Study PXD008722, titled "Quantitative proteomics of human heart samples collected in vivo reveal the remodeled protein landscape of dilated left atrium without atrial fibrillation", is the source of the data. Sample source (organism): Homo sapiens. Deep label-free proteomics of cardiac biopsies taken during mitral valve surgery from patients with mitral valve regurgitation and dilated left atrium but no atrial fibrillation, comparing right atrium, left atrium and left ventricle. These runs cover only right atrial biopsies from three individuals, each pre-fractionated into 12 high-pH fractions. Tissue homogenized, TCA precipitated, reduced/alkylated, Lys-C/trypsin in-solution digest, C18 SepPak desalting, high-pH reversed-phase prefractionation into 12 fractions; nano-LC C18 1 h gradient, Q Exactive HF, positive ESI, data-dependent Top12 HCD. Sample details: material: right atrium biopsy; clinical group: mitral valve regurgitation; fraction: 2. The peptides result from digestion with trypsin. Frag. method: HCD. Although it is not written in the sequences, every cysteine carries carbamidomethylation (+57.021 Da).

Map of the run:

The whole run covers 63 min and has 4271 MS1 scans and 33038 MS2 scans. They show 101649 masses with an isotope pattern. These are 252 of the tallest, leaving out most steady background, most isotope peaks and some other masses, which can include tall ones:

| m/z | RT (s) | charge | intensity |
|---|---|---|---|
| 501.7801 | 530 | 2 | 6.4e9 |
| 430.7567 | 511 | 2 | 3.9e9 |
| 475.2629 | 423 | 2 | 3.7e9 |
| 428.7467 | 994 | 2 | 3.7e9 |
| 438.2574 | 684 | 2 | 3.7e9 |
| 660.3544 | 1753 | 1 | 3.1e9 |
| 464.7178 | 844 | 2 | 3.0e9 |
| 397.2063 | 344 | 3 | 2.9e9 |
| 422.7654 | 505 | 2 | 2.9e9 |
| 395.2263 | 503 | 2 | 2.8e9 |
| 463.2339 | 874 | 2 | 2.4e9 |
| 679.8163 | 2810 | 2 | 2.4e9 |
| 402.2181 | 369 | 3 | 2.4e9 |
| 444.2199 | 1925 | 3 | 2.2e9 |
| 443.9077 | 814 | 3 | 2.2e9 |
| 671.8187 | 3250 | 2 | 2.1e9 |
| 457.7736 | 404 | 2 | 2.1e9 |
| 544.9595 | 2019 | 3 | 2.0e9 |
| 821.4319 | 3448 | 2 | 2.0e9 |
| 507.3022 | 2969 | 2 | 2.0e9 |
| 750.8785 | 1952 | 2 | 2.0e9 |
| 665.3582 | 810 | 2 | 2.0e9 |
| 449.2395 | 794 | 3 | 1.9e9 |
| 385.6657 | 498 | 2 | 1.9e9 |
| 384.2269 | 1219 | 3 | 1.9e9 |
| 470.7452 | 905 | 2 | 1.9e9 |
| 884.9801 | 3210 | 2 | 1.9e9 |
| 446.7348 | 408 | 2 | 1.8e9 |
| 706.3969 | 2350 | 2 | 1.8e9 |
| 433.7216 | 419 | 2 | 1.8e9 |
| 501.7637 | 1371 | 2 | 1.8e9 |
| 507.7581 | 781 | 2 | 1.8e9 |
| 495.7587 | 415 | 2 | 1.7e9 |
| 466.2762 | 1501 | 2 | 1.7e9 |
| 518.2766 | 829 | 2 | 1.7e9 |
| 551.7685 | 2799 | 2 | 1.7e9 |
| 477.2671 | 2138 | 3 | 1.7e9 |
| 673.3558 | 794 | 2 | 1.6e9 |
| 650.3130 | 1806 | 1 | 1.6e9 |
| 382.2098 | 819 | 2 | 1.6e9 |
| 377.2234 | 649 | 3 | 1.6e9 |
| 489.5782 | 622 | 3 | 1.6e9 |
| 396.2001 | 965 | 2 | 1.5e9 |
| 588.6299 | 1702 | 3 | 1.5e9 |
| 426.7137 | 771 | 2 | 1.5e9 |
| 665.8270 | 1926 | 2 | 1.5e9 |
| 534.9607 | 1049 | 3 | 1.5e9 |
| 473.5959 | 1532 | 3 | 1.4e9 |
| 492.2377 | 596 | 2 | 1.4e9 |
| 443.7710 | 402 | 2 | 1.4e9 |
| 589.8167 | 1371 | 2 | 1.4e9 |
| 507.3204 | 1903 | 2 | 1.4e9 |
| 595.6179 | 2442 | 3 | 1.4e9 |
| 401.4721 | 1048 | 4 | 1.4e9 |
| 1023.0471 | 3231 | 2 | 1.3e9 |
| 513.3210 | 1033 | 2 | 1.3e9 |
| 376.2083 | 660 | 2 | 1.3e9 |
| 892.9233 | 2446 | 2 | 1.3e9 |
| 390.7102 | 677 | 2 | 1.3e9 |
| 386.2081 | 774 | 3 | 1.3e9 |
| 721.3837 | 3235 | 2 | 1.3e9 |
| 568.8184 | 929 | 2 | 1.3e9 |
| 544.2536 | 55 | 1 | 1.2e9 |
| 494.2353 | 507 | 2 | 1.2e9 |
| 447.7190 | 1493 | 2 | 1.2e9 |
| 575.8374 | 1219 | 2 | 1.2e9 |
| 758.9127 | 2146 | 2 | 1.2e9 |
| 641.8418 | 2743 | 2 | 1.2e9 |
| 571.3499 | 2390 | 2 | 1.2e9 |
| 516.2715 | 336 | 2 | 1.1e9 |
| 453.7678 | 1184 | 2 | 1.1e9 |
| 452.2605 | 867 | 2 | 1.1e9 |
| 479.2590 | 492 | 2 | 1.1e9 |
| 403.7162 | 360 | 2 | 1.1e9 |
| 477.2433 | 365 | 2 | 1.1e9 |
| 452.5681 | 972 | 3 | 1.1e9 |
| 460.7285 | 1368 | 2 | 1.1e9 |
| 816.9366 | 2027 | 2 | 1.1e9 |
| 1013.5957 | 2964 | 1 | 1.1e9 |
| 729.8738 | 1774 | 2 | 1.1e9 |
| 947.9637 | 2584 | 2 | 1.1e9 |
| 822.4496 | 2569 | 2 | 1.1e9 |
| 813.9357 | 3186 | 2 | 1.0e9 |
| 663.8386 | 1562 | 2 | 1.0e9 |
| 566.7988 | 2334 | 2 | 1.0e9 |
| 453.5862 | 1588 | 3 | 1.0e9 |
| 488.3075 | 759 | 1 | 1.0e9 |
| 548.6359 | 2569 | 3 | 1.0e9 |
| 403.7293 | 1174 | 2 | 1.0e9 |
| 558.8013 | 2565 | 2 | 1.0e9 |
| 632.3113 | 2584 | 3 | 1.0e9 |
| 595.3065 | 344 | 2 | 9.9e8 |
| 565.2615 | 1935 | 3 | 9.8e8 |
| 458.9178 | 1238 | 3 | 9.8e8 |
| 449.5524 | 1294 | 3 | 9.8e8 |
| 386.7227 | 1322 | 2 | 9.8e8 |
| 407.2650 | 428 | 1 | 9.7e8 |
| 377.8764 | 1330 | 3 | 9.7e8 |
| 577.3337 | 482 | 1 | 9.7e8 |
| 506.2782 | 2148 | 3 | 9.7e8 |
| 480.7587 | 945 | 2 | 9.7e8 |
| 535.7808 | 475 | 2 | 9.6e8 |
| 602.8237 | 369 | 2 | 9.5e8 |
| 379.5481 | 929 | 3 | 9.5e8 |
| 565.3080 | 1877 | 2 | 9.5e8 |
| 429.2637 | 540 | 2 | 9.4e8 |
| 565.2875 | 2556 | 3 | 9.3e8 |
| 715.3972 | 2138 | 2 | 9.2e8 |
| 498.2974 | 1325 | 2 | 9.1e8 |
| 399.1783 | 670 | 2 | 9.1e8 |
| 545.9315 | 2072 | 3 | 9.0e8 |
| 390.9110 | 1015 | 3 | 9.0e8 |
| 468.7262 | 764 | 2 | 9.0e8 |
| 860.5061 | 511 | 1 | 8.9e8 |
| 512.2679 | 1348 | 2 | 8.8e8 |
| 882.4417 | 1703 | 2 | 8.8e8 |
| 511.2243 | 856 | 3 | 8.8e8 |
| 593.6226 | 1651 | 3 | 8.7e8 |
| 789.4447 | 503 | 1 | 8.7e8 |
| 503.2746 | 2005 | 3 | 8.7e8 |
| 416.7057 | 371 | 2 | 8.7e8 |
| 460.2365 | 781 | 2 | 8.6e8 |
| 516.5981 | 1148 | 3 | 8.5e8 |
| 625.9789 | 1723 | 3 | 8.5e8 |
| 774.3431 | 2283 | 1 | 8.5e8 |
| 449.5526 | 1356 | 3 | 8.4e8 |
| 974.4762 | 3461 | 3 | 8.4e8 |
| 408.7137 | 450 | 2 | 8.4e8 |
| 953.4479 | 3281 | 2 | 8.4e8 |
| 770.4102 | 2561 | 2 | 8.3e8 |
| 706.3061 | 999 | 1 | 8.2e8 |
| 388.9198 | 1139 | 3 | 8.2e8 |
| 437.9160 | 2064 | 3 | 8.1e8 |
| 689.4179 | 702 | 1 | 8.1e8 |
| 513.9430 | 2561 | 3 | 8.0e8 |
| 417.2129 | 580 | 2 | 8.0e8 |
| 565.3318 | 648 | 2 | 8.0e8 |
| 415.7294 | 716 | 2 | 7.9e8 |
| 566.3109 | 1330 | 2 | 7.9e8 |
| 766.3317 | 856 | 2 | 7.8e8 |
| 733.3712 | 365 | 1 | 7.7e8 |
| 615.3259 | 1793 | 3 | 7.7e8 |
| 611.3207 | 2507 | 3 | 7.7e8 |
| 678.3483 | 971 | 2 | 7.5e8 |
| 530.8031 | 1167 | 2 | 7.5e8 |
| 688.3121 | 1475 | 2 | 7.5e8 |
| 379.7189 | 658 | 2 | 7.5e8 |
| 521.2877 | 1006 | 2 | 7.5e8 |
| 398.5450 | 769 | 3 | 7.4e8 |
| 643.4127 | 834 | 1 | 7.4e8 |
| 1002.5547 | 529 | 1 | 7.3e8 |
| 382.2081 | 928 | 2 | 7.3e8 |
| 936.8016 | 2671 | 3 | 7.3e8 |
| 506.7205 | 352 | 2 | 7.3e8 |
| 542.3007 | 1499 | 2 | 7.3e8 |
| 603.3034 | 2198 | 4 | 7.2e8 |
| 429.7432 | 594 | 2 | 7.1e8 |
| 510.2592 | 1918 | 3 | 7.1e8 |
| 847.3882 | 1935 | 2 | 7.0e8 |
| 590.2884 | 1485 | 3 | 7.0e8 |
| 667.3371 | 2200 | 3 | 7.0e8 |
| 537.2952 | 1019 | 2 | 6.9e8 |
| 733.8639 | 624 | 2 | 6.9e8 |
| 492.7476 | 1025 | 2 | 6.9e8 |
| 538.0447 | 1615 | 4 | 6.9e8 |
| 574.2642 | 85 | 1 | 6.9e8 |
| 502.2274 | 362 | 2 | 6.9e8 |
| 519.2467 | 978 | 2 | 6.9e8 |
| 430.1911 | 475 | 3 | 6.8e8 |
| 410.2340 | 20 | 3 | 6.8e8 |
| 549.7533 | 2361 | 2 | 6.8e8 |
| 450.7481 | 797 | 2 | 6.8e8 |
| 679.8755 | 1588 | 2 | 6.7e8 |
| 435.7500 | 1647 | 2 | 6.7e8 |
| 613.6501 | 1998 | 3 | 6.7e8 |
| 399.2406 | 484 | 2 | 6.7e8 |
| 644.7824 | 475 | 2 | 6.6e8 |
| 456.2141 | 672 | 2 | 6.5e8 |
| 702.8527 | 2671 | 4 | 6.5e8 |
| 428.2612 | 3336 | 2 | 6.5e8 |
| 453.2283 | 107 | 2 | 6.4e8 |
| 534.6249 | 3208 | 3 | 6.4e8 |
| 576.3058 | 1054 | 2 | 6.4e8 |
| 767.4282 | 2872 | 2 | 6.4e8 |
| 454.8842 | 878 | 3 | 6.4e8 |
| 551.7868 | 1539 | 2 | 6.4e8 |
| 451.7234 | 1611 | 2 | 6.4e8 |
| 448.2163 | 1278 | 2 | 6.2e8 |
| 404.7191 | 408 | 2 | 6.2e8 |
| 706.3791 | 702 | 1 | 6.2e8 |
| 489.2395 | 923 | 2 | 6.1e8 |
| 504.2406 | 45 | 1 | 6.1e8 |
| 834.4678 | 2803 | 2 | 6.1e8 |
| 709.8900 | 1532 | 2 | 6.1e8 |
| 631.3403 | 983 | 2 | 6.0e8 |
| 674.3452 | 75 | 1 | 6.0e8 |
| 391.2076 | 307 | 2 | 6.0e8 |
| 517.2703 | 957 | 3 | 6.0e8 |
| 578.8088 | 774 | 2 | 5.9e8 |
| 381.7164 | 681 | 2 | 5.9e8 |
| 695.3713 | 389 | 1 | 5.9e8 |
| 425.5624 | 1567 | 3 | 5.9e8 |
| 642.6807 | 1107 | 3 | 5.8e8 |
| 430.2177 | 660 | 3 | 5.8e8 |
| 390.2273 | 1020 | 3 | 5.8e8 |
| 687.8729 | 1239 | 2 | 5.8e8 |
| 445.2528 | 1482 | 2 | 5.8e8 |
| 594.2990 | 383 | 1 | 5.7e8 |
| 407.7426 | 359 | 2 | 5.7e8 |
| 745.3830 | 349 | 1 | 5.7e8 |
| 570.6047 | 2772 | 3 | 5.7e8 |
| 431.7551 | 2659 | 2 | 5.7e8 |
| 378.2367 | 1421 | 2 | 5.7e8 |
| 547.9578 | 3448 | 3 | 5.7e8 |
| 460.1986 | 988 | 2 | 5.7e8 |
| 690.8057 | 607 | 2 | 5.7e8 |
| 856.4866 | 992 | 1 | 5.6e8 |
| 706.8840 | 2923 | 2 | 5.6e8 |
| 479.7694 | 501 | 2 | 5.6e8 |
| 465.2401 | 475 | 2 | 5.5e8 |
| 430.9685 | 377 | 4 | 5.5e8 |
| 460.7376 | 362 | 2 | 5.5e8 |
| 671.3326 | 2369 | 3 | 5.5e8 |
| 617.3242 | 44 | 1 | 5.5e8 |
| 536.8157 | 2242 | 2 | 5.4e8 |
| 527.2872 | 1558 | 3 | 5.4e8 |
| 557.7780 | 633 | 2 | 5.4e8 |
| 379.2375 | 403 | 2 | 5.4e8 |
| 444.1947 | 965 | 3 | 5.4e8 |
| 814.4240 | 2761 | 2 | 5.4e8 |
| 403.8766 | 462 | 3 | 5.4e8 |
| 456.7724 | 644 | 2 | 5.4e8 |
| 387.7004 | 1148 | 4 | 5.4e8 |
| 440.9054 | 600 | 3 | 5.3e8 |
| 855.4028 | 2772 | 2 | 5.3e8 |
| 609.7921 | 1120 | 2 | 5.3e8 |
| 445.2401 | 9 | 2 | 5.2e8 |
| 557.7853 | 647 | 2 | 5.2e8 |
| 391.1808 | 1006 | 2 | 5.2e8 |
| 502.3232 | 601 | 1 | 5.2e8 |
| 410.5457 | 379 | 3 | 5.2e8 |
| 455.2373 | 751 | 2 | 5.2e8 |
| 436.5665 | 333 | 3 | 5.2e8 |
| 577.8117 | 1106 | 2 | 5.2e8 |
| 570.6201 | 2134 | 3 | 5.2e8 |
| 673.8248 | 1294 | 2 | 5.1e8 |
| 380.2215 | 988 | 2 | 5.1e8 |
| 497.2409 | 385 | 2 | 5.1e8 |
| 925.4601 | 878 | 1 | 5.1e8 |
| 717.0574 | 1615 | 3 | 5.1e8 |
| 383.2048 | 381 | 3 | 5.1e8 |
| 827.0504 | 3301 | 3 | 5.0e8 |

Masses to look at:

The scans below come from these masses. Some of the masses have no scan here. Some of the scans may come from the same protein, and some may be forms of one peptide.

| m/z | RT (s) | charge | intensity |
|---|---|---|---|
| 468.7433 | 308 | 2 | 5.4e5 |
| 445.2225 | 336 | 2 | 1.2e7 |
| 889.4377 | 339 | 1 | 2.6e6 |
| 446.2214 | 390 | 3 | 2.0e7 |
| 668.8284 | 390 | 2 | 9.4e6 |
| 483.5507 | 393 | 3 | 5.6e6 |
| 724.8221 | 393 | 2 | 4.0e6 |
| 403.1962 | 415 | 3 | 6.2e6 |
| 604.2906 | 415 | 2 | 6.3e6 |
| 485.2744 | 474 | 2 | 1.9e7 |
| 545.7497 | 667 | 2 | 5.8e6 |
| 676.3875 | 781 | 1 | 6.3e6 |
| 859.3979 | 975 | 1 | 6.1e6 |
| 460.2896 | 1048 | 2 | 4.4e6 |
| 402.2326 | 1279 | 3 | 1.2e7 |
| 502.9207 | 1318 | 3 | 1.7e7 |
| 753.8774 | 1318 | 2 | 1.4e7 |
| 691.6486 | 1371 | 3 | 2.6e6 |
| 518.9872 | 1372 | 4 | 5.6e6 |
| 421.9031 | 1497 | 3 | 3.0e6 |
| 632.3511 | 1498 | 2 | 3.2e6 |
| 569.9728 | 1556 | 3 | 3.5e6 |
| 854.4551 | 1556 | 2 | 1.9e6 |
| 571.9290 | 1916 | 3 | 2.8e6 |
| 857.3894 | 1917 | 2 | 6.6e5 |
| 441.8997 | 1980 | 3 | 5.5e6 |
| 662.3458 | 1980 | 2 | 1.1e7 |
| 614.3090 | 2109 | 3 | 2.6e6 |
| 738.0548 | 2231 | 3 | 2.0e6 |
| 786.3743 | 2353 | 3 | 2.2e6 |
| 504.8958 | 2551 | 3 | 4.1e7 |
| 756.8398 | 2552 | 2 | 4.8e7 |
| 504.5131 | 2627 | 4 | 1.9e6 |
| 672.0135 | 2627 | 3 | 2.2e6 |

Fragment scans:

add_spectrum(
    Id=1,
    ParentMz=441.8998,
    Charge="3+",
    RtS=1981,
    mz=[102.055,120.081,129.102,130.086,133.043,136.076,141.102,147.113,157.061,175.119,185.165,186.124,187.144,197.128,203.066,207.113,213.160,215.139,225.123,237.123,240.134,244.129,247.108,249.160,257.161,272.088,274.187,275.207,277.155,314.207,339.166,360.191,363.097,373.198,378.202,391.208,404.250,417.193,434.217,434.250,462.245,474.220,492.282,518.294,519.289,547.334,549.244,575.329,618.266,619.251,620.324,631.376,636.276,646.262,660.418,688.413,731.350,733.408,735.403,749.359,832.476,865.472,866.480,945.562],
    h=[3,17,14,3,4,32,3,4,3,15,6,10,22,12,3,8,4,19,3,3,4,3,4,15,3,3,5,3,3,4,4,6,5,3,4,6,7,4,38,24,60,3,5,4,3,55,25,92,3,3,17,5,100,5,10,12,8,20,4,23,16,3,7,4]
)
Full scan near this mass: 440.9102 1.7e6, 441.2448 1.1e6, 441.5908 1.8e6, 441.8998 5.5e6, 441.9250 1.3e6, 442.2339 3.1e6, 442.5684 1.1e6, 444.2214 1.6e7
Peak identities: immonium F 120.081; immonium C(cam) 133.043; y1 175.119; internal SD 203.066; y2-NH3 257.161; y2 274.187; internal LLS 314.207; internal SDC 363.097; b3-H2O 373.198; b3 391.208; y3-NH3 417.193; y3 434.217; a4 434.250; b4 462.245; a5 547.334; y4 549.244; b5 575.329; y5-H2O 618.266; y5-NH3 619.251; y5 636.276; a6 660.418; b6 688.413; y6-H2O 731.350; y6 749.359
Peptide call: RFSALLSDCVR
Posterior probability: 99%
Probable co-eluting peptide: ELNVSFINEKK (3+), giving y1 147.113; y2 275.207; y3 404.250; y4 518.294; y5 631.376; y7 865.472

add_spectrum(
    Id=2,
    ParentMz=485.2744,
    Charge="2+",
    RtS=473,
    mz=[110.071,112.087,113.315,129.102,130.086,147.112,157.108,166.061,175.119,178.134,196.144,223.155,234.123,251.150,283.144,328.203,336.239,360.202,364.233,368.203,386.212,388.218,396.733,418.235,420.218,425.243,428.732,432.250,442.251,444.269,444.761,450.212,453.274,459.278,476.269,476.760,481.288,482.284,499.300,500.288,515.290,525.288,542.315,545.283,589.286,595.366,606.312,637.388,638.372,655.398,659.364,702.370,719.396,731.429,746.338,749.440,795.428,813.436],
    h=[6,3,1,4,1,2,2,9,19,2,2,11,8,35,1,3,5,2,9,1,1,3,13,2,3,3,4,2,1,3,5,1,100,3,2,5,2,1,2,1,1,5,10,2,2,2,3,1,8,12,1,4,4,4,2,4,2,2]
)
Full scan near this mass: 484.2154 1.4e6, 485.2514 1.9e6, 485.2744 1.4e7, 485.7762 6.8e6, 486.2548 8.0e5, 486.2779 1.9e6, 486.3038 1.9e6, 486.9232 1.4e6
Peak identities: immonium H 110.071; immonium R-NH3 112.087; y1-H2O 157.108; y1 175.119; a2 223.155; b2 251.150; y6-CH4SO++ 328.203; a3 336.239; y6++ 360.202; b3 364.233; y7-CH4SO++ 396.733; y7-NH3++ 420.218; y7++ 428.732; y4-NH3 442.251; precursor-CH4SO++ 453.274; y4 459.278; precursor-H2O++ 476.269; precursor-NH3++ 476.760; y5-CH4SO 542.315; y5-NH3 589.286; y5 606.312; y6-CH4SO 655.398; y6-NH3 702.370; y6 719.396; b7-CH4SO 731.429; b7 795.428
Peptide call: LHIM[Oxidation]AGRR
Posterior probability: 99%

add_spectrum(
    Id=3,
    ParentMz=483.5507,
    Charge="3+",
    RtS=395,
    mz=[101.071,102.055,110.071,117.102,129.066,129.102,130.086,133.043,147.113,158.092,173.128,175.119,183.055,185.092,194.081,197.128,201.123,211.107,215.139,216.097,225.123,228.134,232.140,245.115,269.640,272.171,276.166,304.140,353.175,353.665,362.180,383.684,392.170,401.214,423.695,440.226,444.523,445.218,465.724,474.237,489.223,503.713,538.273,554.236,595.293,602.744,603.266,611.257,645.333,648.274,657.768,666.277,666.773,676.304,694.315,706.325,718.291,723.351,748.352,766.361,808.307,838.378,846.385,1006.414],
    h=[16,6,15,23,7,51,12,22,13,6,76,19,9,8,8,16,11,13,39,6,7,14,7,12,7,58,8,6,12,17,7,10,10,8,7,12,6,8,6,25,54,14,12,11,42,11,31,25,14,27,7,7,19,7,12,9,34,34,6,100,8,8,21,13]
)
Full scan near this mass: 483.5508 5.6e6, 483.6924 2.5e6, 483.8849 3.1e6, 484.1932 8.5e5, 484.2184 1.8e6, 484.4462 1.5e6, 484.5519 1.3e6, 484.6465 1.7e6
Peak identities: immonium Q 101.071; immonium C(cam) 133.043; y1-NH3 158.092; y1 175.119; b2-NH3 211.107; b2 228.134; y2 232.140; y4++ 245.115; y3 392.170; b7++ 423.695; y4 489.223; y8++ 503.713; y9++ 554.236; y10-NH3++ 602.744; y10++ 611.257; y11-H2O++ 666.277; y11-NH3++ 666.773; y6 718.291; y8 1006.414
Peptide call: VQNTCKDNPCGR
Posterior probability: 99%

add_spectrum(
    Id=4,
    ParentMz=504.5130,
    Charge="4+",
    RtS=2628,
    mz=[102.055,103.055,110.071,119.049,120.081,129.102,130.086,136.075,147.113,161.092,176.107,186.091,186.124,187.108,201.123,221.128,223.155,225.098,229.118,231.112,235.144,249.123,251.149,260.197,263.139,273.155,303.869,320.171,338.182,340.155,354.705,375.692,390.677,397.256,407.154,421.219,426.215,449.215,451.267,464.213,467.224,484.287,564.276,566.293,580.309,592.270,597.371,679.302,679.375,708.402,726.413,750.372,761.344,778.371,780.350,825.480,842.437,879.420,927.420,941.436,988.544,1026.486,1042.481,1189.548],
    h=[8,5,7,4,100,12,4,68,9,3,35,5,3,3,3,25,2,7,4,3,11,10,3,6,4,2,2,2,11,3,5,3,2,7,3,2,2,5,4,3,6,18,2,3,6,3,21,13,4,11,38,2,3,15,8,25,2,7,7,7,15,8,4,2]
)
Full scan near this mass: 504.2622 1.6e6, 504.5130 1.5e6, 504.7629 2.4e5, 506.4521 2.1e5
Peak identities: immonium E 102.055; immonium H 110.071; immonium F 120.081; y1-H2O 129.102; y1-NH3 130.086; immonium Y 136.075; y1 147.113; internal GK 186.124; internal LS 201.123; a2 221.128; internal HI-CO 223.155; internal SH 225.098; internal VE 229.118; b2-H2O 231.112; internal VY-CO 235.144; b2 249.123; internal HI 251.149; y2 260.197; internal VY 263.139; internal SGK 273.155; internal LSH-H2O 320.171; internal LSH 338.182; y6-H2O++ 354.705; y3 397.256; internal YQD 407.154; internal LSHI 451.267; b8++ 464.213; internal ELSH 467.224; y4 484.287; y5 597.371; y6-H2O 708.402; y6 726.413; y7 825.480; b8 927.420; y8 988.544; b9 1026.486; b10 1189.548
Peptide call: FTSGKYQDVYVELSHIK with an M+1 precursor
Posterior probability: 99%

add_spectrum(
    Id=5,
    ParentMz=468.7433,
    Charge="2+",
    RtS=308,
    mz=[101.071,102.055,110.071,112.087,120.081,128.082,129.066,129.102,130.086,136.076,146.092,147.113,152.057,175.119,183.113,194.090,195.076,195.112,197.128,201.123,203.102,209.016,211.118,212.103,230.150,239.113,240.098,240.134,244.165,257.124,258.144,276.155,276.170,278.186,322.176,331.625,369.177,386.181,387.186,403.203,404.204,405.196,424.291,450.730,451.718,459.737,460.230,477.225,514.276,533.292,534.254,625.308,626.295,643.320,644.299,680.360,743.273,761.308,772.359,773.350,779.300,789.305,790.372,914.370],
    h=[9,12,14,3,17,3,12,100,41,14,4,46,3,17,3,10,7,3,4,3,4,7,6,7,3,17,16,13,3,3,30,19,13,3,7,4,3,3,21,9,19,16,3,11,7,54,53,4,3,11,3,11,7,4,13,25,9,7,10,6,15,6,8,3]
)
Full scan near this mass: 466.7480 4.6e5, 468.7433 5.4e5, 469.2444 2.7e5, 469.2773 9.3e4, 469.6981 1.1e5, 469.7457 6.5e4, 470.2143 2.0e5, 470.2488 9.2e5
Peak identities: a1 101.071; immonium E 102.055; immonium F 120.081; y1-H2O 129.102; y1-NH3 130.086; y1 147.113; b2-H2O 239.113; b2-NH3 240.098; b2 257.124; y2-H2O 258.144; y2 276.155; internal FK 276.170; b3-H2O 386.181; y3-H2O 387.186; y3 405.196; precursor-H2O++ 459.737; precursor-NH3++ 460.230; b4-H2O 514.276; y4 533.292; internal FKEE 534.254; b5-H2O 643.320; b5-NH3 644.299; y5 680.360; b6-H2O 772.359; b6-NH3 773.350; b6 790.372
Peptide call: QQFKEEK
Posterior probability: 99%

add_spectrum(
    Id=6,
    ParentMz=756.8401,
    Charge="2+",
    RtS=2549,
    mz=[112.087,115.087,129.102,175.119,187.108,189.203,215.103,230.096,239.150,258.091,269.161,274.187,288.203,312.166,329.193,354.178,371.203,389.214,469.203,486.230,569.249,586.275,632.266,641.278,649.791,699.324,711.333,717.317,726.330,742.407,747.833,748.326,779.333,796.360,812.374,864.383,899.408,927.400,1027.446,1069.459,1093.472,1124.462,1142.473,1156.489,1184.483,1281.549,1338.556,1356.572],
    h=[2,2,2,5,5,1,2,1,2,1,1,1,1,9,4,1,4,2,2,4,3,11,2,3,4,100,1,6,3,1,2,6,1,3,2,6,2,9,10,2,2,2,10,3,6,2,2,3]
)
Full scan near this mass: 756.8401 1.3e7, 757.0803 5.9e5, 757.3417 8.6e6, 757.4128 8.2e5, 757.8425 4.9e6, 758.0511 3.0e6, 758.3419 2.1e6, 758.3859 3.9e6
Peak identities: immonium R-NH3 112.087; y1 175.119; a2 187.108; b2 215.103; internal PC-CO 230.096; internal PC 258.091; y3-NH3 312.166; y3 329.193; b3-NH3 354.178; b3 371.203; b4-NH3 469.203; b4 486.230; y5-NH3 569.249; y5 586.275; b5-NH3 632.266; b10++ 641.278; y10++ 649.791; y11++ 699.324; y6 717.317; precursor-H2O++ 747.833; precursor-NH3++ 748.326; b6-NH3 779.333; b6 796.360; y7 864.383; a7 899.408; b7 927.400; y8 1027.446; y9-H2O 1124.462; y9 1142.473; a9 1156.489; b9 1184.483; b11 1338.556
Peptide call: DVRDYFMPCPGR
Posterior probability: 99%

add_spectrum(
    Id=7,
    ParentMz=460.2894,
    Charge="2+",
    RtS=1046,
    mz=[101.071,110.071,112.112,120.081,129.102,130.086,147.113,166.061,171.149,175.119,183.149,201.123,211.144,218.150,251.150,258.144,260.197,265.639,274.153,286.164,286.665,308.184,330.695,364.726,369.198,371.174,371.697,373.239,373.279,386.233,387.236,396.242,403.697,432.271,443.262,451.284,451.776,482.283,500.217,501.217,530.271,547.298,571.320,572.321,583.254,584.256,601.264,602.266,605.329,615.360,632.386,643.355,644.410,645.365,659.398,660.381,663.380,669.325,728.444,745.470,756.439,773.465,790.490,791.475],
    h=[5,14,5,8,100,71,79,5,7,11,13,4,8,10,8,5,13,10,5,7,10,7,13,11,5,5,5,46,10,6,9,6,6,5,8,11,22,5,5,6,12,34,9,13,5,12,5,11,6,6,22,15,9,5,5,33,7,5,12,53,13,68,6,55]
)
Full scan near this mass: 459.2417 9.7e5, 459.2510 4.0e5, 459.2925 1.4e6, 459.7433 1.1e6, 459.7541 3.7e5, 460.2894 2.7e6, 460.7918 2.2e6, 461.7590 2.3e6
Peak identities: immonium F 120.081; y1-H2O 129.102; y1-NH3 130.086; y1 147.113; y2 260.197; b4-NH3++ 265.639; b4++ 274.153; b5++ 330.695; y3 373.279; b6++ 387.236; y6++ 396.242; b3 432.271; precursor-H2O++ 451.284; precursor-NH3++ 451.776; b4-NH3 530.271; b4 547.298; a5 632.386; b5-NH3 643.355; y5 644.410; b5 660.381; a6 745.470; b6-NH3 756.439; b6 773.465; y6 791.475
Peptide call: KFRDLLK
Posterior probability: 99%

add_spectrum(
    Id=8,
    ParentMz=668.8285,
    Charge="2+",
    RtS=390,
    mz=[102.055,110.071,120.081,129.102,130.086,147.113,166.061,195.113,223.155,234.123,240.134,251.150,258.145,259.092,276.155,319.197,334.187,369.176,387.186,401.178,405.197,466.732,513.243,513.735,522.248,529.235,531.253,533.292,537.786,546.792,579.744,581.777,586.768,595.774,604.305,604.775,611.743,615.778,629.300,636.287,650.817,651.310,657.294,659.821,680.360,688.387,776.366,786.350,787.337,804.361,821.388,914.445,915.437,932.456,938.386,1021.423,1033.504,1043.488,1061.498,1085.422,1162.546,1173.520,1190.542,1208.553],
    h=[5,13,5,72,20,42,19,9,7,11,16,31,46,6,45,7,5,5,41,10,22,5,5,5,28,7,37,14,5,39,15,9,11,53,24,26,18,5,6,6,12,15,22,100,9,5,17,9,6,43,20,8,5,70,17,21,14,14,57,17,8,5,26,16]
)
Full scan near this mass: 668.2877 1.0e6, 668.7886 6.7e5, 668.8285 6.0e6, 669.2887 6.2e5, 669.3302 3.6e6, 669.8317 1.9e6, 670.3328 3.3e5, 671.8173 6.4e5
Compared with scan 5, the neutral mass is about 400.17 Da heavier. Recurring here: that scan's y1, y2, y3, y4 and y5. Shifted by that mass: that scan's b2 to 657.294 (b5 here), b6 to 1190.542 (b9 here).
Peak identities: a1 102.055; immonium F 120.081; y1-H2O 129.102; y1-NH3 130.086; y1 147.113; y2-H2O 258.145; internal EE 259.092; y2 276.155; y3-H2O 387.186; b3 401.178; y3 405.197; b7++ 466.732; b8-H2O++ 522.248; b4 529.235; b8++ 531.253; y4 533.292; y8-H2O++ 537.786; y8++ 546.792; b9-H2O++ 586.768; b9++ 595.774; y9++ 604.305; a5 629.300; b5 657.294; precursor-H2O++ 659.821; y5 680.360; a6 776.366; b6-H2O 786.350; b6-NH3 787.337; b6 804.361; b7-H2O 914.445; b7-NH3 915.437; b7 932.456; a8 1033.504; b8-H2O 1043.488; b8 1061.498; a9 1162.546; b9-NH3 1173.520; b9 1190.542
Peptide call: EDRQQFKEEK
Posterior probability: 99%

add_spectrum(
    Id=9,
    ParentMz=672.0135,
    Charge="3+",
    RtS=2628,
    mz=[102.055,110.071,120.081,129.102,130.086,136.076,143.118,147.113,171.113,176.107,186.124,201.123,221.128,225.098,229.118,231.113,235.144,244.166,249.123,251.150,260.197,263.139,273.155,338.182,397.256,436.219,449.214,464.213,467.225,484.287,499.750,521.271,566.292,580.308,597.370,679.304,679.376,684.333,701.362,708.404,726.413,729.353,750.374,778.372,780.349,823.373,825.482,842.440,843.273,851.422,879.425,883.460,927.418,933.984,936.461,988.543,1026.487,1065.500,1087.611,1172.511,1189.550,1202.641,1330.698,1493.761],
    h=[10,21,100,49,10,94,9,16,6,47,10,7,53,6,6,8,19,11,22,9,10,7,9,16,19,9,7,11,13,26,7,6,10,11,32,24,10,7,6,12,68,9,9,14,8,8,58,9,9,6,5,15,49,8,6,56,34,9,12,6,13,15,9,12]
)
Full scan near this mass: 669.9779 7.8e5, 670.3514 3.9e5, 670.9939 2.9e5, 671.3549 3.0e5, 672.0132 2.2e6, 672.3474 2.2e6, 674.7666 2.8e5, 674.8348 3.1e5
Peak identities: immonium E 102.055; immonium H 110.071; immonium F 120.081; y1-H2O 129.102; y1-NH3 130.086; immonium Y 136.076; y1 147.113; internal GK 186.124; internal LS 201.123; a2 221.128; internal SH 225.098; internal VE 229.118; b2-H2O 231.113; internal VY-CO 235.144; b2 249.123; internal HI 251.150; y2 260.197; internal VY 263.139; internal SGK 273.155; internal LSH 338.182; y3 397.256; internal SGKY 436.219; b8++ 464.213; internal ELSH 467.225; y4 484.287; b5 521.271; y5 597.370; b6 684.333; y6-H2O 708.404; y6 726.413; y7 825.482; y15++ 883.460; b8 927.418; y16++ 933.984; y8 988.543; b9 1026.487; y9 1087.611; b10 1189.550; y10 1202.641; y11 1330.698; y12 1493.761
Peptide call: FTSGKYQDVYVELSHIK
Posterior probability: 99%

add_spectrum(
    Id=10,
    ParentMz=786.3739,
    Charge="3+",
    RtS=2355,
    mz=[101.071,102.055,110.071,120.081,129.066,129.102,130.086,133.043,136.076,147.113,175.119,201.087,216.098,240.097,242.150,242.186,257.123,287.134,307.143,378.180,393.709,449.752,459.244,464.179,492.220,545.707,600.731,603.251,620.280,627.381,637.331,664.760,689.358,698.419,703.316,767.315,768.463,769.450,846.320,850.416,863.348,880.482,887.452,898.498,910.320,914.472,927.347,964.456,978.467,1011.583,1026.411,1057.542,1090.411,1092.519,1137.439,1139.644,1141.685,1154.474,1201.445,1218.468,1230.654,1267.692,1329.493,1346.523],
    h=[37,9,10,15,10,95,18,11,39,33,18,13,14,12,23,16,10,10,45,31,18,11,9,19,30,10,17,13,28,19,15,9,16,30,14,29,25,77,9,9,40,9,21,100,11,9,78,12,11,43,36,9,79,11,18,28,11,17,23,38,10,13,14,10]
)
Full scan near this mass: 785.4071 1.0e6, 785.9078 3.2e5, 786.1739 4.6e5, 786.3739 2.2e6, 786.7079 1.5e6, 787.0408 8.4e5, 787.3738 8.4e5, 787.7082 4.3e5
Peak identities: immonium Q 101.071; immonium E 102.055; y1-H2O 129.102; y1-NH3 130.086; immonium C(cam) 133.043; immonium Y 136.076; y1 147.113; internal AE 201.087; internal SQ 216.098; internal LQ 242.150; b2 242.186; internal QQ 257.123; internal SQA 287.134; y2 307.143; y3 378.180; b9++ 449.752; y7++ 464.179; y4 492.220; y8++ 545.707; y5-NH3 603.251; y5 620.280; b6 627.381; b7 698.419; y6-CH4SO 703.316; y6 767.315; b8 769.450; y7-CH4SO 863.348; b9-H2O 880.482; b9 898.498; y7-NH3 910.320; y7 927.347; b10 1011.583; y8-CH4SO 1026.411; y8 1090.411; b11 1139.644; y9-CH4SO 1154.474; y9-NH3 1201.445; y9 1218.468; b12 1267.692; y10-NH3 1329.493; y10 1346.523
Peptide call: IKVSQAAAELQQYCM[Oxidation]QNACK
Posterior probability: 99%

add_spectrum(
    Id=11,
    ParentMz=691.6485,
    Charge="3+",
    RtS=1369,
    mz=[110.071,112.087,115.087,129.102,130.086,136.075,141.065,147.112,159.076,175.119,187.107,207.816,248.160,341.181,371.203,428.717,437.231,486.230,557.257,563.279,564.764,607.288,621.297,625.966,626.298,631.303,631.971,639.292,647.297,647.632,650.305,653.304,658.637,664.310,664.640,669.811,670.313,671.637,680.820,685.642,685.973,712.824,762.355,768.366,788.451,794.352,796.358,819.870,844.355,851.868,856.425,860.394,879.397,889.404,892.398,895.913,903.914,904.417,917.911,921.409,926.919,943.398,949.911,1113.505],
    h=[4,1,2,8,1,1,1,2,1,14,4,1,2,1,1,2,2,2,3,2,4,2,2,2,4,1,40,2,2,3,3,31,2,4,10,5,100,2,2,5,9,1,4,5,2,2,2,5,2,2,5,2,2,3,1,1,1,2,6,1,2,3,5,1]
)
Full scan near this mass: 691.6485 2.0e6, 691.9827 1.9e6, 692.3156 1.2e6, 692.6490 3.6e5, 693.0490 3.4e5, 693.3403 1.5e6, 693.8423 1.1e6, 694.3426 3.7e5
Against scan 6, this peptide measures about 560.26 Da heavier. The peaks in common include that scan's b3, b4, b6 and y1.
Peak identities: immonium H 110.071; immonium R-NH3 112.087; immonium Y 136.075; y1 175.119; a2 187.107; b3 371.203; y8-NH3++ 428.717; y8++ 437.231; b4 486.230; y10-NH3++ 557.257; y5 563.279; y11-CH4SO++ 607.288; y11++ 639.292; y16+++ 653.304; precursor-CH4SO+++ 670.313; y12-CH4SO++ 680.820; precursor-H2O+++ 685.642; precursor-NH3+++ 685.973; y12++ 712.824; y13-CH4SO++ 762.355; a6 768.366; y13++ 794.352; b6 796.358; y14-CH4SO++ 819.870; b14-NH3++ 844.355; y14++ 851.868; y8-NH3 856.425; b7-CH4SO 879.397; y15-NH3++ 921.409; b7 943.398; b16++ 949.911; y10-NH3 1113.505
Peptide call: DVRDYFM[Oxidation]PCPGRGHGHR
Posterior probability: 99%

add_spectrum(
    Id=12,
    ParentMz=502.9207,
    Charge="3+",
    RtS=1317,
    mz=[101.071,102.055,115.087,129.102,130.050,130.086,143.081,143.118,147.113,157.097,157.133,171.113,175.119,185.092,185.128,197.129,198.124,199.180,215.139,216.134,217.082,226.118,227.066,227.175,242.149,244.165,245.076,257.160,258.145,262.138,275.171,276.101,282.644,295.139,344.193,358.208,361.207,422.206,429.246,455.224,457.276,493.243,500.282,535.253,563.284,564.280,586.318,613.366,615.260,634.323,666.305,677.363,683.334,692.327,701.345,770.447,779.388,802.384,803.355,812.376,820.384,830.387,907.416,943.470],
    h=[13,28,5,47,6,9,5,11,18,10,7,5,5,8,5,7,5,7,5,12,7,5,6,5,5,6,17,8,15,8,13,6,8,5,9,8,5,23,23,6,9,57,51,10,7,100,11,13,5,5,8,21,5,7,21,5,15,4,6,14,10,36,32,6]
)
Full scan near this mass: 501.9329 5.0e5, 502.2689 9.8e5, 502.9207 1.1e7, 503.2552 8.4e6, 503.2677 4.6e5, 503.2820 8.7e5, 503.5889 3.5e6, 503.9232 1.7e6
Peak identities: immonium Q 101.071; immonium E 102.055; internal AA-CO 115.087; y1-H2O 129.102; y1-NH3 130.086; internal AA 143.081; y1 147.113; internal LA-CO 157.133; internal LA 185.128; b2-H2O 198.124; b2 216.134; internal ED-CO 217.082; internal ED-H2O 227.066; internal QL 242.149; internal ED 245.076; y2-H2O 257.160; y2-NH3 258.145; y2 275.171; internal M[Oxidation]Q 276.101; y5++ 282.644; b3 344.193; y3-CH4SO 358.208; y3 422.206; y4-CH4SO 429.246; b4 457.276; y4 493.243; y5-CH4SO 500.282; y5 564.280; b5 586.318; y6-CH4SO 613.366; y6 677.363; b6-H2O 683.334; b6 701.345; b7-H2O 812.376; b7 830.387; b8 943.470
Peptide call: SKQLEDELAAM[Oxidation]QK
Posterior probability: 99%

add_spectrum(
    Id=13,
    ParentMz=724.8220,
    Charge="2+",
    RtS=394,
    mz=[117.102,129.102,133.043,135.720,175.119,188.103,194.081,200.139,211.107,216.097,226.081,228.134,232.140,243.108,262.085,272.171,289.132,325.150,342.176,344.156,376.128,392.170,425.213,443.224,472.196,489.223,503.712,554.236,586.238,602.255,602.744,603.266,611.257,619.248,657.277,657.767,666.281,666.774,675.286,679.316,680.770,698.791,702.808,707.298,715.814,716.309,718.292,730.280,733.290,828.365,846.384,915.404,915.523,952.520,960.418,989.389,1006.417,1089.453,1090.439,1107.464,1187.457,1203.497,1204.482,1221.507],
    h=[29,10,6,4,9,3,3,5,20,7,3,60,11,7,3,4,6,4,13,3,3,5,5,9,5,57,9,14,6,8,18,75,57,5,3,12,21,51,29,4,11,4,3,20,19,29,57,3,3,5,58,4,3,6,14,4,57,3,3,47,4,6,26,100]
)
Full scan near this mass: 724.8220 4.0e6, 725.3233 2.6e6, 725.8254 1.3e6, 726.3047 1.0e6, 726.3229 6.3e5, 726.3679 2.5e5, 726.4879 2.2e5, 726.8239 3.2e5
The same neutral mass as scan 3, in a different charge state and at about the same time. The peaks in common include scan 3's y2, y3, y4, y6, y8, y8++, y9++ and y10++.
Peak identities: immonium C(cam) 133.043; y1 175.119; internal NT-CO 188.103; a2 200.139; b2-NH3 211.107; internal NT 216.097; b2 228.134; y2 232.140; internal QN 243.108; internal TC 262.085; internal CK 289.132; b3-NH3 325.150; b3 342.176; internal QNT 344.156; internal NTC 376.128; y3 392.170; b4-H2O 425.213; b4 443.224; y4-NH3 472.196; y4 489.223; y8++ 503.712; y9++ 554.236; y10-H2O++ 602.255; y10-NH3++ 602.744; y10++ 611.257; y11-H2O++ 666.281; y11-NH3++ 666.774; y11++ 675.286; precursor-H2O++ 715.814; precursor-NH3++ 716.309; y6 718.292; b7-H2O 828.365; b7 846.384; b8 960.418; y8-NH3 989.389; y8 1006.417; y9-H2O 1089.453; y9-NH3 1090.439; y9 1107.464; y10-H2O 1203.497; y10-NH3 1204.482; y10 1221.507
Peptide call: VQNTCKDNPCGR
Posterior probability: 99%

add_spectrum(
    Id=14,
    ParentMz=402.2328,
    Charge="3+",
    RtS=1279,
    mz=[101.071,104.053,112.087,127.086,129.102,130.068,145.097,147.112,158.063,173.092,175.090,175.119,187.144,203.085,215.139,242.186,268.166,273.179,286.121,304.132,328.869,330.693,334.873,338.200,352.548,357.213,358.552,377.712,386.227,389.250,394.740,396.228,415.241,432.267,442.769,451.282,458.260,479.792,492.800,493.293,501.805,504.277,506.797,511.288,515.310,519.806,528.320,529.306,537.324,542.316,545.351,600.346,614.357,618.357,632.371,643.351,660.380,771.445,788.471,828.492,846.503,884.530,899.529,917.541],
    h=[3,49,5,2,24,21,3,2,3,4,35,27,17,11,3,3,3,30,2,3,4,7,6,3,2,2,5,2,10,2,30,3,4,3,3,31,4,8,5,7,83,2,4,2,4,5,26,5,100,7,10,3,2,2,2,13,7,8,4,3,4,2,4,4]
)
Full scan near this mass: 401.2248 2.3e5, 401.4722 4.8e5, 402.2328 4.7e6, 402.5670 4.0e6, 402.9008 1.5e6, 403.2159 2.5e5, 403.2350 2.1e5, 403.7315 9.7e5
Peak identities: nothing assigned
Peptide call: not identified

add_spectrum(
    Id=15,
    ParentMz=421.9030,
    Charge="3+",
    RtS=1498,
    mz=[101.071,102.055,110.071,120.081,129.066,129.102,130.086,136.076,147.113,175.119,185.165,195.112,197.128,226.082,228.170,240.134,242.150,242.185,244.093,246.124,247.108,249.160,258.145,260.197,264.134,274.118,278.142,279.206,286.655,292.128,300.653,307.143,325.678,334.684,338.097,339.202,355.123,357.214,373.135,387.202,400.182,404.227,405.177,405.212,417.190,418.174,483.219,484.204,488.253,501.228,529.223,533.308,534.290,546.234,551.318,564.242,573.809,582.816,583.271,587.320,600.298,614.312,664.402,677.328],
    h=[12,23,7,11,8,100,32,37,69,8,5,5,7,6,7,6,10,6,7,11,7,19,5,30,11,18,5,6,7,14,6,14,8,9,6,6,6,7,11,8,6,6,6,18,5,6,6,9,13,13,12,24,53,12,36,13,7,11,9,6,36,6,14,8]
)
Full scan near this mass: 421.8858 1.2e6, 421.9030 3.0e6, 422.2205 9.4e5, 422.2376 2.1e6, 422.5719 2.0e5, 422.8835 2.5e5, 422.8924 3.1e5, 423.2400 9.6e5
Peak identities: immonium Q 101.071; immonium E 102.055; y1-H2O 129.102; y1-NH3 130.086; immonium Y 136.076; y1 147.113; b2 228.170; y2-H2O 242.185; y2 260.197; b5++ 300.653; b3-H2O 339.202; internal ENE-H2O 355.123; b3 357.214; internal ENE 373.135; internal LQY 405.212; internal KENE 501.228; y4-H2O 533.308; y4-NH3 534.290; y4 551.318; y9-H2O++ 573.809; y9++ 582.816; b5-NH3 583.271; b5 600.298; y5 664.402
Peptide call: VKENELQYLK
Posterior probability: 99%
Probable co-eluting peptide: DKMLVIEQCK (3+), giving y2 307.143; b4 488.253; y4 564.242; b5 587.320; y5 677.328

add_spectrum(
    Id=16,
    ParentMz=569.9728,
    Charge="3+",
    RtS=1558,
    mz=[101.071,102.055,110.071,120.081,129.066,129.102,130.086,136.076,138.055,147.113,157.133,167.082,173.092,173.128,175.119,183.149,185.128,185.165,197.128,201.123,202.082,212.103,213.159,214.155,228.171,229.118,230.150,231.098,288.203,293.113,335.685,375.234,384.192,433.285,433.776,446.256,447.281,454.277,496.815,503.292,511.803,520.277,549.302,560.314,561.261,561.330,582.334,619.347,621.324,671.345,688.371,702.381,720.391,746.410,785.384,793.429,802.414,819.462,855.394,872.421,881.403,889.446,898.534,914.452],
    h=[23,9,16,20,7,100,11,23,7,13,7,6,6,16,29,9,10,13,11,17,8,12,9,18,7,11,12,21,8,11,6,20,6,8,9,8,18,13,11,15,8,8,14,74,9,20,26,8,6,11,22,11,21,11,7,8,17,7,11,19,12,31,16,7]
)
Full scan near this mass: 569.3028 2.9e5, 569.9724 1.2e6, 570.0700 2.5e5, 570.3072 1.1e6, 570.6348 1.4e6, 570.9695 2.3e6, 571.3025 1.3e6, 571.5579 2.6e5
Peak identities: immonium Q 101.071; immonium E 102.055; immonium Y 136.076; y1 175.119; b2 228.171; y2 288.203; y6-H2O++ 335.685; y3 375.234; y4 503.292; b4 520.277; y5 560.314; b5 619.347; y6-NH3 671.345; y6 688.371; b6-H2O 702.381; b6 720.391; y7-NH3 785.384; y7 802.414; b7 819.462; y8-NH3 872.421; y8 889.446
Peptide call: VKYEVTVSNQGQSLR
Posterior probability: 99%

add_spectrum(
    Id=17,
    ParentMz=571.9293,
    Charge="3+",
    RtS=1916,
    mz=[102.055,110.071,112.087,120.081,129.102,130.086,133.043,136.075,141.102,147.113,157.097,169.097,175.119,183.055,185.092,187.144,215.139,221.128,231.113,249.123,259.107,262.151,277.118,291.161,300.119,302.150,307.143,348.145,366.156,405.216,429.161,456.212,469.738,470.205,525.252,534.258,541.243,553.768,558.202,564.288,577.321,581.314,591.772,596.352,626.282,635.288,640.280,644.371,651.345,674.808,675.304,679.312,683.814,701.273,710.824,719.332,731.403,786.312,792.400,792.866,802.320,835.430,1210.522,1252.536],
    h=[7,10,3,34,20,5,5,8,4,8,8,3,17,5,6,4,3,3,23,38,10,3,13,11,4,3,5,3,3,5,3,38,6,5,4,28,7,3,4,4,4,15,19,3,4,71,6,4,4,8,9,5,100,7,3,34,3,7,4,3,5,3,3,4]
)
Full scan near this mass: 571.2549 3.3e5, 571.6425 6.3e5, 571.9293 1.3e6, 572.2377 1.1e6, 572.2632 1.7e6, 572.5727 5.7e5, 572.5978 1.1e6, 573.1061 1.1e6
Peak identities: a1 102.055; immonium R-NH3 112.087; immonium F 120.081; immonium Y 136.075; internal AP-CO 141.102; internal PS-CO 157.097; internal AP 169.097; y1 175.119; internal PS 185.092; a2 249.123; b2-H2O 259.107; b2 277.118; y4++ 291.161; internal PSD 300.119; y6++ 405.216; internal PSDE 429.161; y11+++ 456.212; y7++ 469.738; y8-H2O++ 525.252; y8++ 534.258; internal PSDEE 558.202; y4-NH3 564.288; y4 581.314; y9++ 591.772; y10-H2O++ 626.282; y10++ 635.288; y11-H2O++ 674.808; y11-NH3++ 675.304; y5-NH3 679.312; y11++ 683.814; y12-NH3++ 710.824; y12++ 719.332; y6-NH3 792.400; y13++ 792.866; y10-NH3 1252.536
Peptide call: EFAPSDEELDSYRR
Posterior probability: 99%

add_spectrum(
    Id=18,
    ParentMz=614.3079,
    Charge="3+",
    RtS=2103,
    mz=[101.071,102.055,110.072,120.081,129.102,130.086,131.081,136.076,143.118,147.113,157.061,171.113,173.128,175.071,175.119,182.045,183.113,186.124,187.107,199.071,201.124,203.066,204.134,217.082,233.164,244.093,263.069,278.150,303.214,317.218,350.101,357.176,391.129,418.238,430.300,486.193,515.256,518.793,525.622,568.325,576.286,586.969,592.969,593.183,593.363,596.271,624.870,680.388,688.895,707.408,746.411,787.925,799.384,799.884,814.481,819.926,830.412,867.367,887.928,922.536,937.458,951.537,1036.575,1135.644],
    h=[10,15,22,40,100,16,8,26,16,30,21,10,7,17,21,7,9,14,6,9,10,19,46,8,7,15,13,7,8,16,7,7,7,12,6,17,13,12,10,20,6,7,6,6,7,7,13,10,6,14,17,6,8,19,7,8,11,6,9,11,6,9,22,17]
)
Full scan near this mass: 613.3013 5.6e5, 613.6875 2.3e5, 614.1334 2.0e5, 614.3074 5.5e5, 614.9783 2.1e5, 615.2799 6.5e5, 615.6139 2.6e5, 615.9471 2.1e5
Peak identities: immonium Q 101.071; y1-H2O 129.102; y1-NH3 130.086; immonium Y 136.076; y1 147.113; a2 175.071; y2-H2O 186.124; y2-NH3 187.107; b2 203.066; y2 204.134; y3 317.218; b3 350.101; internal DQI 357.176; internal M[Oxidation]DQ 391.129; y4 430.300; y9++ 518.793; y10++ 568.325; b5 593.183; y5 593.363; y11++ 624.870; y12-NH3++ 680.388; y12++ 688.895; y6 707.408; y13++ 746.411; y14-CH4SO++ 787.925; y14++ 819.926; y8 922.536; y9 1036.575; y10 1135.644
Peptide call: SDM[Oxidation]DQIVNSKNYLIGK
Posterior probability: 99%

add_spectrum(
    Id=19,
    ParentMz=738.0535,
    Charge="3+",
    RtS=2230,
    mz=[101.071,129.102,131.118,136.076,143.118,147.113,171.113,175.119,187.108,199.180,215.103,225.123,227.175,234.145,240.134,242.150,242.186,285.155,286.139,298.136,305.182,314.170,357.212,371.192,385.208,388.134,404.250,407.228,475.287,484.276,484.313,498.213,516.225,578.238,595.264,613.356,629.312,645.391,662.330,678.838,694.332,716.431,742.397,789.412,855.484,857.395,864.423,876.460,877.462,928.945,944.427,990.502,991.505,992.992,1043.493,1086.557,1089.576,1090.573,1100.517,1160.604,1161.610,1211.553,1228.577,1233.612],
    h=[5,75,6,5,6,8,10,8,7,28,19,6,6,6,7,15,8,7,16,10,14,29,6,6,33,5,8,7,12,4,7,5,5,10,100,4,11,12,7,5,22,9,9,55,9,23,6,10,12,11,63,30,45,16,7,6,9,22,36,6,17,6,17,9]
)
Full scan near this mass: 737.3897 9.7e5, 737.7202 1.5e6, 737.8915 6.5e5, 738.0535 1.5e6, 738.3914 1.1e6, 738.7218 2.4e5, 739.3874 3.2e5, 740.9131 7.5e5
Peak identities: immonium Q 101.071; immonium Y 136.076; y1 175.119; internal VS 187.108; a2 199.180; b2 227.175; b4-NH3++ 234.145; internal LK 242.186; internal QGV 285.155; y4++ 298.136; internal EEE 388.134; b4 484.313; y3 498.213; internal KEEE 516.225; y4-NH3 578.238; y4 595.264; b5 613.356; y16+++ 662.330; y11++ 678.838; y5 694.332; b6 742.397; b7 855.484; y6 857.395; y14++ 864.423; y15++ 928.945; y7 944.427; y16++ 992.992; y8 1043.493; y9 1100.517; y10-NH3 1211.553; y10 1228.577
Peptide call: LLKEEELKQGVSYVPYCR with an M+1 precursor
Posterior probability: 99%

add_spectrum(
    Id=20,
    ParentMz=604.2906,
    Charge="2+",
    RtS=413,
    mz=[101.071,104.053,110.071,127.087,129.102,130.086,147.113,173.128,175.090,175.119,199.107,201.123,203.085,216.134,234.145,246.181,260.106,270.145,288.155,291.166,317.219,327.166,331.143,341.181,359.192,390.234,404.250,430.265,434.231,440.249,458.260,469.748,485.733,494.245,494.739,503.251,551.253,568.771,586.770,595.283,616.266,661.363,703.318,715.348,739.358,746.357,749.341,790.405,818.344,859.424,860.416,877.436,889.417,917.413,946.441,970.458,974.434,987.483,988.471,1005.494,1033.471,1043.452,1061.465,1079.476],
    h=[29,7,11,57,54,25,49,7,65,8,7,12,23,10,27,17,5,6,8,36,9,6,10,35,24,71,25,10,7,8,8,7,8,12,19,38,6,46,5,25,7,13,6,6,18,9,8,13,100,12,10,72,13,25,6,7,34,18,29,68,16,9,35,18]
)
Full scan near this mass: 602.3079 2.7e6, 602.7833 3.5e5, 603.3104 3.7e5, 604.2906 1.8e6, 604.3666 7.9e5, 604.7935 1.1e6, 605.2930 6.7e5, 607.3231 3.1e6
Peak identities: immonium Q 101.071; immonium M 104.053; y1-H2O 129.102; y1-NH3 130.086; y1 147.113; a2 175.090; b2 203.085; y2-H2O 216.134; y2 234.145; internal MQ 260.106; y3 291.166; b3 331.143; y4 390.234; y9-H2O++ 494.245; y9-NH3++ 494.739; y9++ 503.251; y10++ 568.771; precursor-H2O++ 595.283; y6 661.363; b6 703.318; y7 790.405; b7 818.344; y8-H2O 859.424; y8-NH3 860.416; y8 877.436; a8 889.417; b8 917.413; a9 946.441; b9 974.434; y9-H2O 987.483; y9-NH3 988.471; y9 1005.494; a10 1033.471; b10-H2O 1043.452; b10 1061.465
Peptide call: AMQSERDVGSK
Posterior probability: 99%

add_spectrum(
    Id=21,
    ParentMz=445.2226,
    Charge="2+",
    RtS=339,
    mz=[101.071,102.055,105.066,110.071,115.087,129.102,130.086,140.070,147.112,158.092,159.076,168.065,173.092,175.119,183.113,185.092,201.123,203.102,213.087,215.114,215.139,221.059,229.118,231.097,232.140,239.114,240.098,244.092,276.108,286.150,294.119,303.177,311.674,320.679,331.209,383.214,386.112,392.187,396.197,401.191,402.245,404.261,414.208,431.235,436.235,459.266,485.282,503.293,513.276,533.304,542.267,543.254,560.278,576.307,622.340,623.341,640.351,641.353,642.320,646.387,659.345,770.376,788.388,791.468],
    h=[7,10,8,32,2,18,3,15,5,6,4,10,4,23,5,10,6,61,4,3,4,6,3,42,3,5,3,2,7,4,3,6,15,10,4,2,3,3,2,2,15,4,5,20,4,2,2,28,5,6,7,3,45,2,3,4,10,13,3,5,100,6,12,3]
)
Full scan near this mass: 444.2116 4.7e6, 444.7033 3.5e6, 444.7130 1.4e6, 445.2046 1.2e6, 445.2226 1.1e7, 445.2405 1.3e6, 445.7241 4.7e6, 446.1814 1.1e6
Peak identities: immonium Q 101.071; immonium E 102.055; y1-NH3 158.092; y1 175.119; internal EV-CO 201.123; a2 203.102; b2-H2O 213.087; internal EV 229.118; b2 231.097; y2-NH3 286.150; y2 303.177; y3-NH3 414.208; y3 431.235; y4-H2O 542.267; y4-NH3 543.254; y4 560.278; y5-NH3 642.320; y5 659.345; y6-H2O 770.376; y6 788.388
Peptide call: TEVEQQR
Posterior probability: 99%

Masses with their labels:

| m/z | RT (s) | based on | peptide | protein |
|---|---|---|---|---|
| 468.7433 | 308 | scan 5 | QQFKEEK | ITGA7 |
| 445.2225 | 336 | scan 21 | TEVEQQR | NIBAN1 |
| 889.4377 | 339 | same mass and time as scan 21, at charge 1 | TEVEQQR | NIBAN1 |
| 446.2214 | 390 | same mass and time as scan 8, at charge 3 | EDRQQFKEEK | ITGA7 |
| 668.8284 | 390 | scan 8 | EDRQQFKEEK | ITGA7 |
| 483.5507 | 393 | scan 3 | VQNTCKDNPCGR | HABP2 |
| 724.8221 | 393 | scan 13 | VQNTCKDNPCGR | HABP2 |
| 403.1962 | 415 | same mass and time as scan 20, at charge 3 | AMQSERDVGSK | ITGA7 |
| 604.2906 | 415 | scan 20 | AMQSERDVGSK | ITGA7 |
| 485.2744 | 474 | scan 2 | LHIM[Oxidation]AGRR | HPX |
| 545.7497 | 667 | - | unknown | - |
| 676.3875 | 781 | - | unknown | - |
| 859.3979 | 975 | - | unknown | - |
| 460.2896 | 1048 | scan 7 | KFRDLLK | COQ8A |
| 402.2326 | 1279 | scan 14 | unknown | - |
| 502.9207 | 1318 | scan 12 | SKQLEDELAAM[Oxidation]QK | TPM3 |
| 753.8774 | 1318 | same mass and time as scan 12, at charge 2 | SKQLEDELAAM[Oxidation]QK | TPM3 |
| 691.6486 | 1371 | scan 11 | DVRDYFM[Oxidation]PCPGRGHGHR | HPX |
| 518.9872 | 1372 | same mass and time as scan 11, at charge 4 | DVRDYFM[Oxidation]PCPGRGHGHR | HPX |
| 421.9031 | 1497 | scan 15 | VKENELQYLK | TRIOBP |
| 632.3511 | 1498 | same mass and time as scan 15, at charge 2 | VKENELQYLK | TRIOBP |
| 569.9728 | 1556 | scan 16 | VKYEVTVSNQGQSLR | ITGA7 |
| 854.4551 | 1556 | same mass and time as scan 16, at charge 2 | VKYEVTVSNQGQSLR | ITGA7 |
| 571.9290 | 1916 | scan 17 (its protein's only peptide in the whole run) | EFAPSDEELDSYRR | SPAG7 (rests on one peptide) |
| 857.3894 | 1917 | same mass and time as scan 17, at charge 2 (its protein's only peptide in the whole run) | EFAPSDEELDSYRR | SPAG7 (rests on one peptide) |
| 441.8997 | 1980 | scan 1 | RFSALLSDCVR | NIBAN1 |
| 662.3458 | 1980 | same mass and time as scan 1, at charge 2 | RFSALLSDCVR | NIBAN1 |
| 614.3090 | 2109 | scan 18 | SDM[Oxidation]DQIVNSKNYLIGK | NIBAN1 |
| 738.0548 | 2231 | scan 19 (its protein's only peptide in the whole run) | LLKEEELKQGVSYVPYCR with an M+1 precursor | DTNA (or a close relative) (rests on one peptide) |
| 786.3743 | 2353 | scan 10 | IKVSQAAAELQQYCM[Oxidation]QNACK | GNG10 |
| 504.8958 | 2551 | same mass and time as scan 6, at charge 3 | DVRDYFMPCPGR | HPX |
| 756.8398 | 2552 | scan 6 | DVRDYFMPCPGR | HPX |
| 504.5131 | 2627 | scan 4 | FTSGKYQDVYVELSHIK with an M+1 precursor | TRIOBP |
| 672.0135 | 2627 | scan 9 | FTSGKYQDVYVELSHIK | TRIOBP |

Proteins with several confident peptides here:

- Scans 1, 18 and 21: 3 peptides of Protein Niban 1 (NIBAN1, Q9BZQ8). These scans cover residues 46-52, 186-196 and 311-326 of its 928 residues.
- Scans 2, 6 and 11: 3 peptides of Hemopexin (HPX, P02790). These scans cover residues 223-239 and 372-379 of its 462 residues.
- Scans 4, 9 and 15: 2 peptides of TRIO and F-actin-binding protein (TRIOBP, Q9H2D6). These scans cover residues 2288-2297 and 2316-2332 of its 2365 residues.
- Scans 5, 8, 16 and 20: 4 peptides of Integrin alpha-7 (ITGA7, Q13683). These scans cover residues 873-898 and 1130-1139 of its 1181 residues.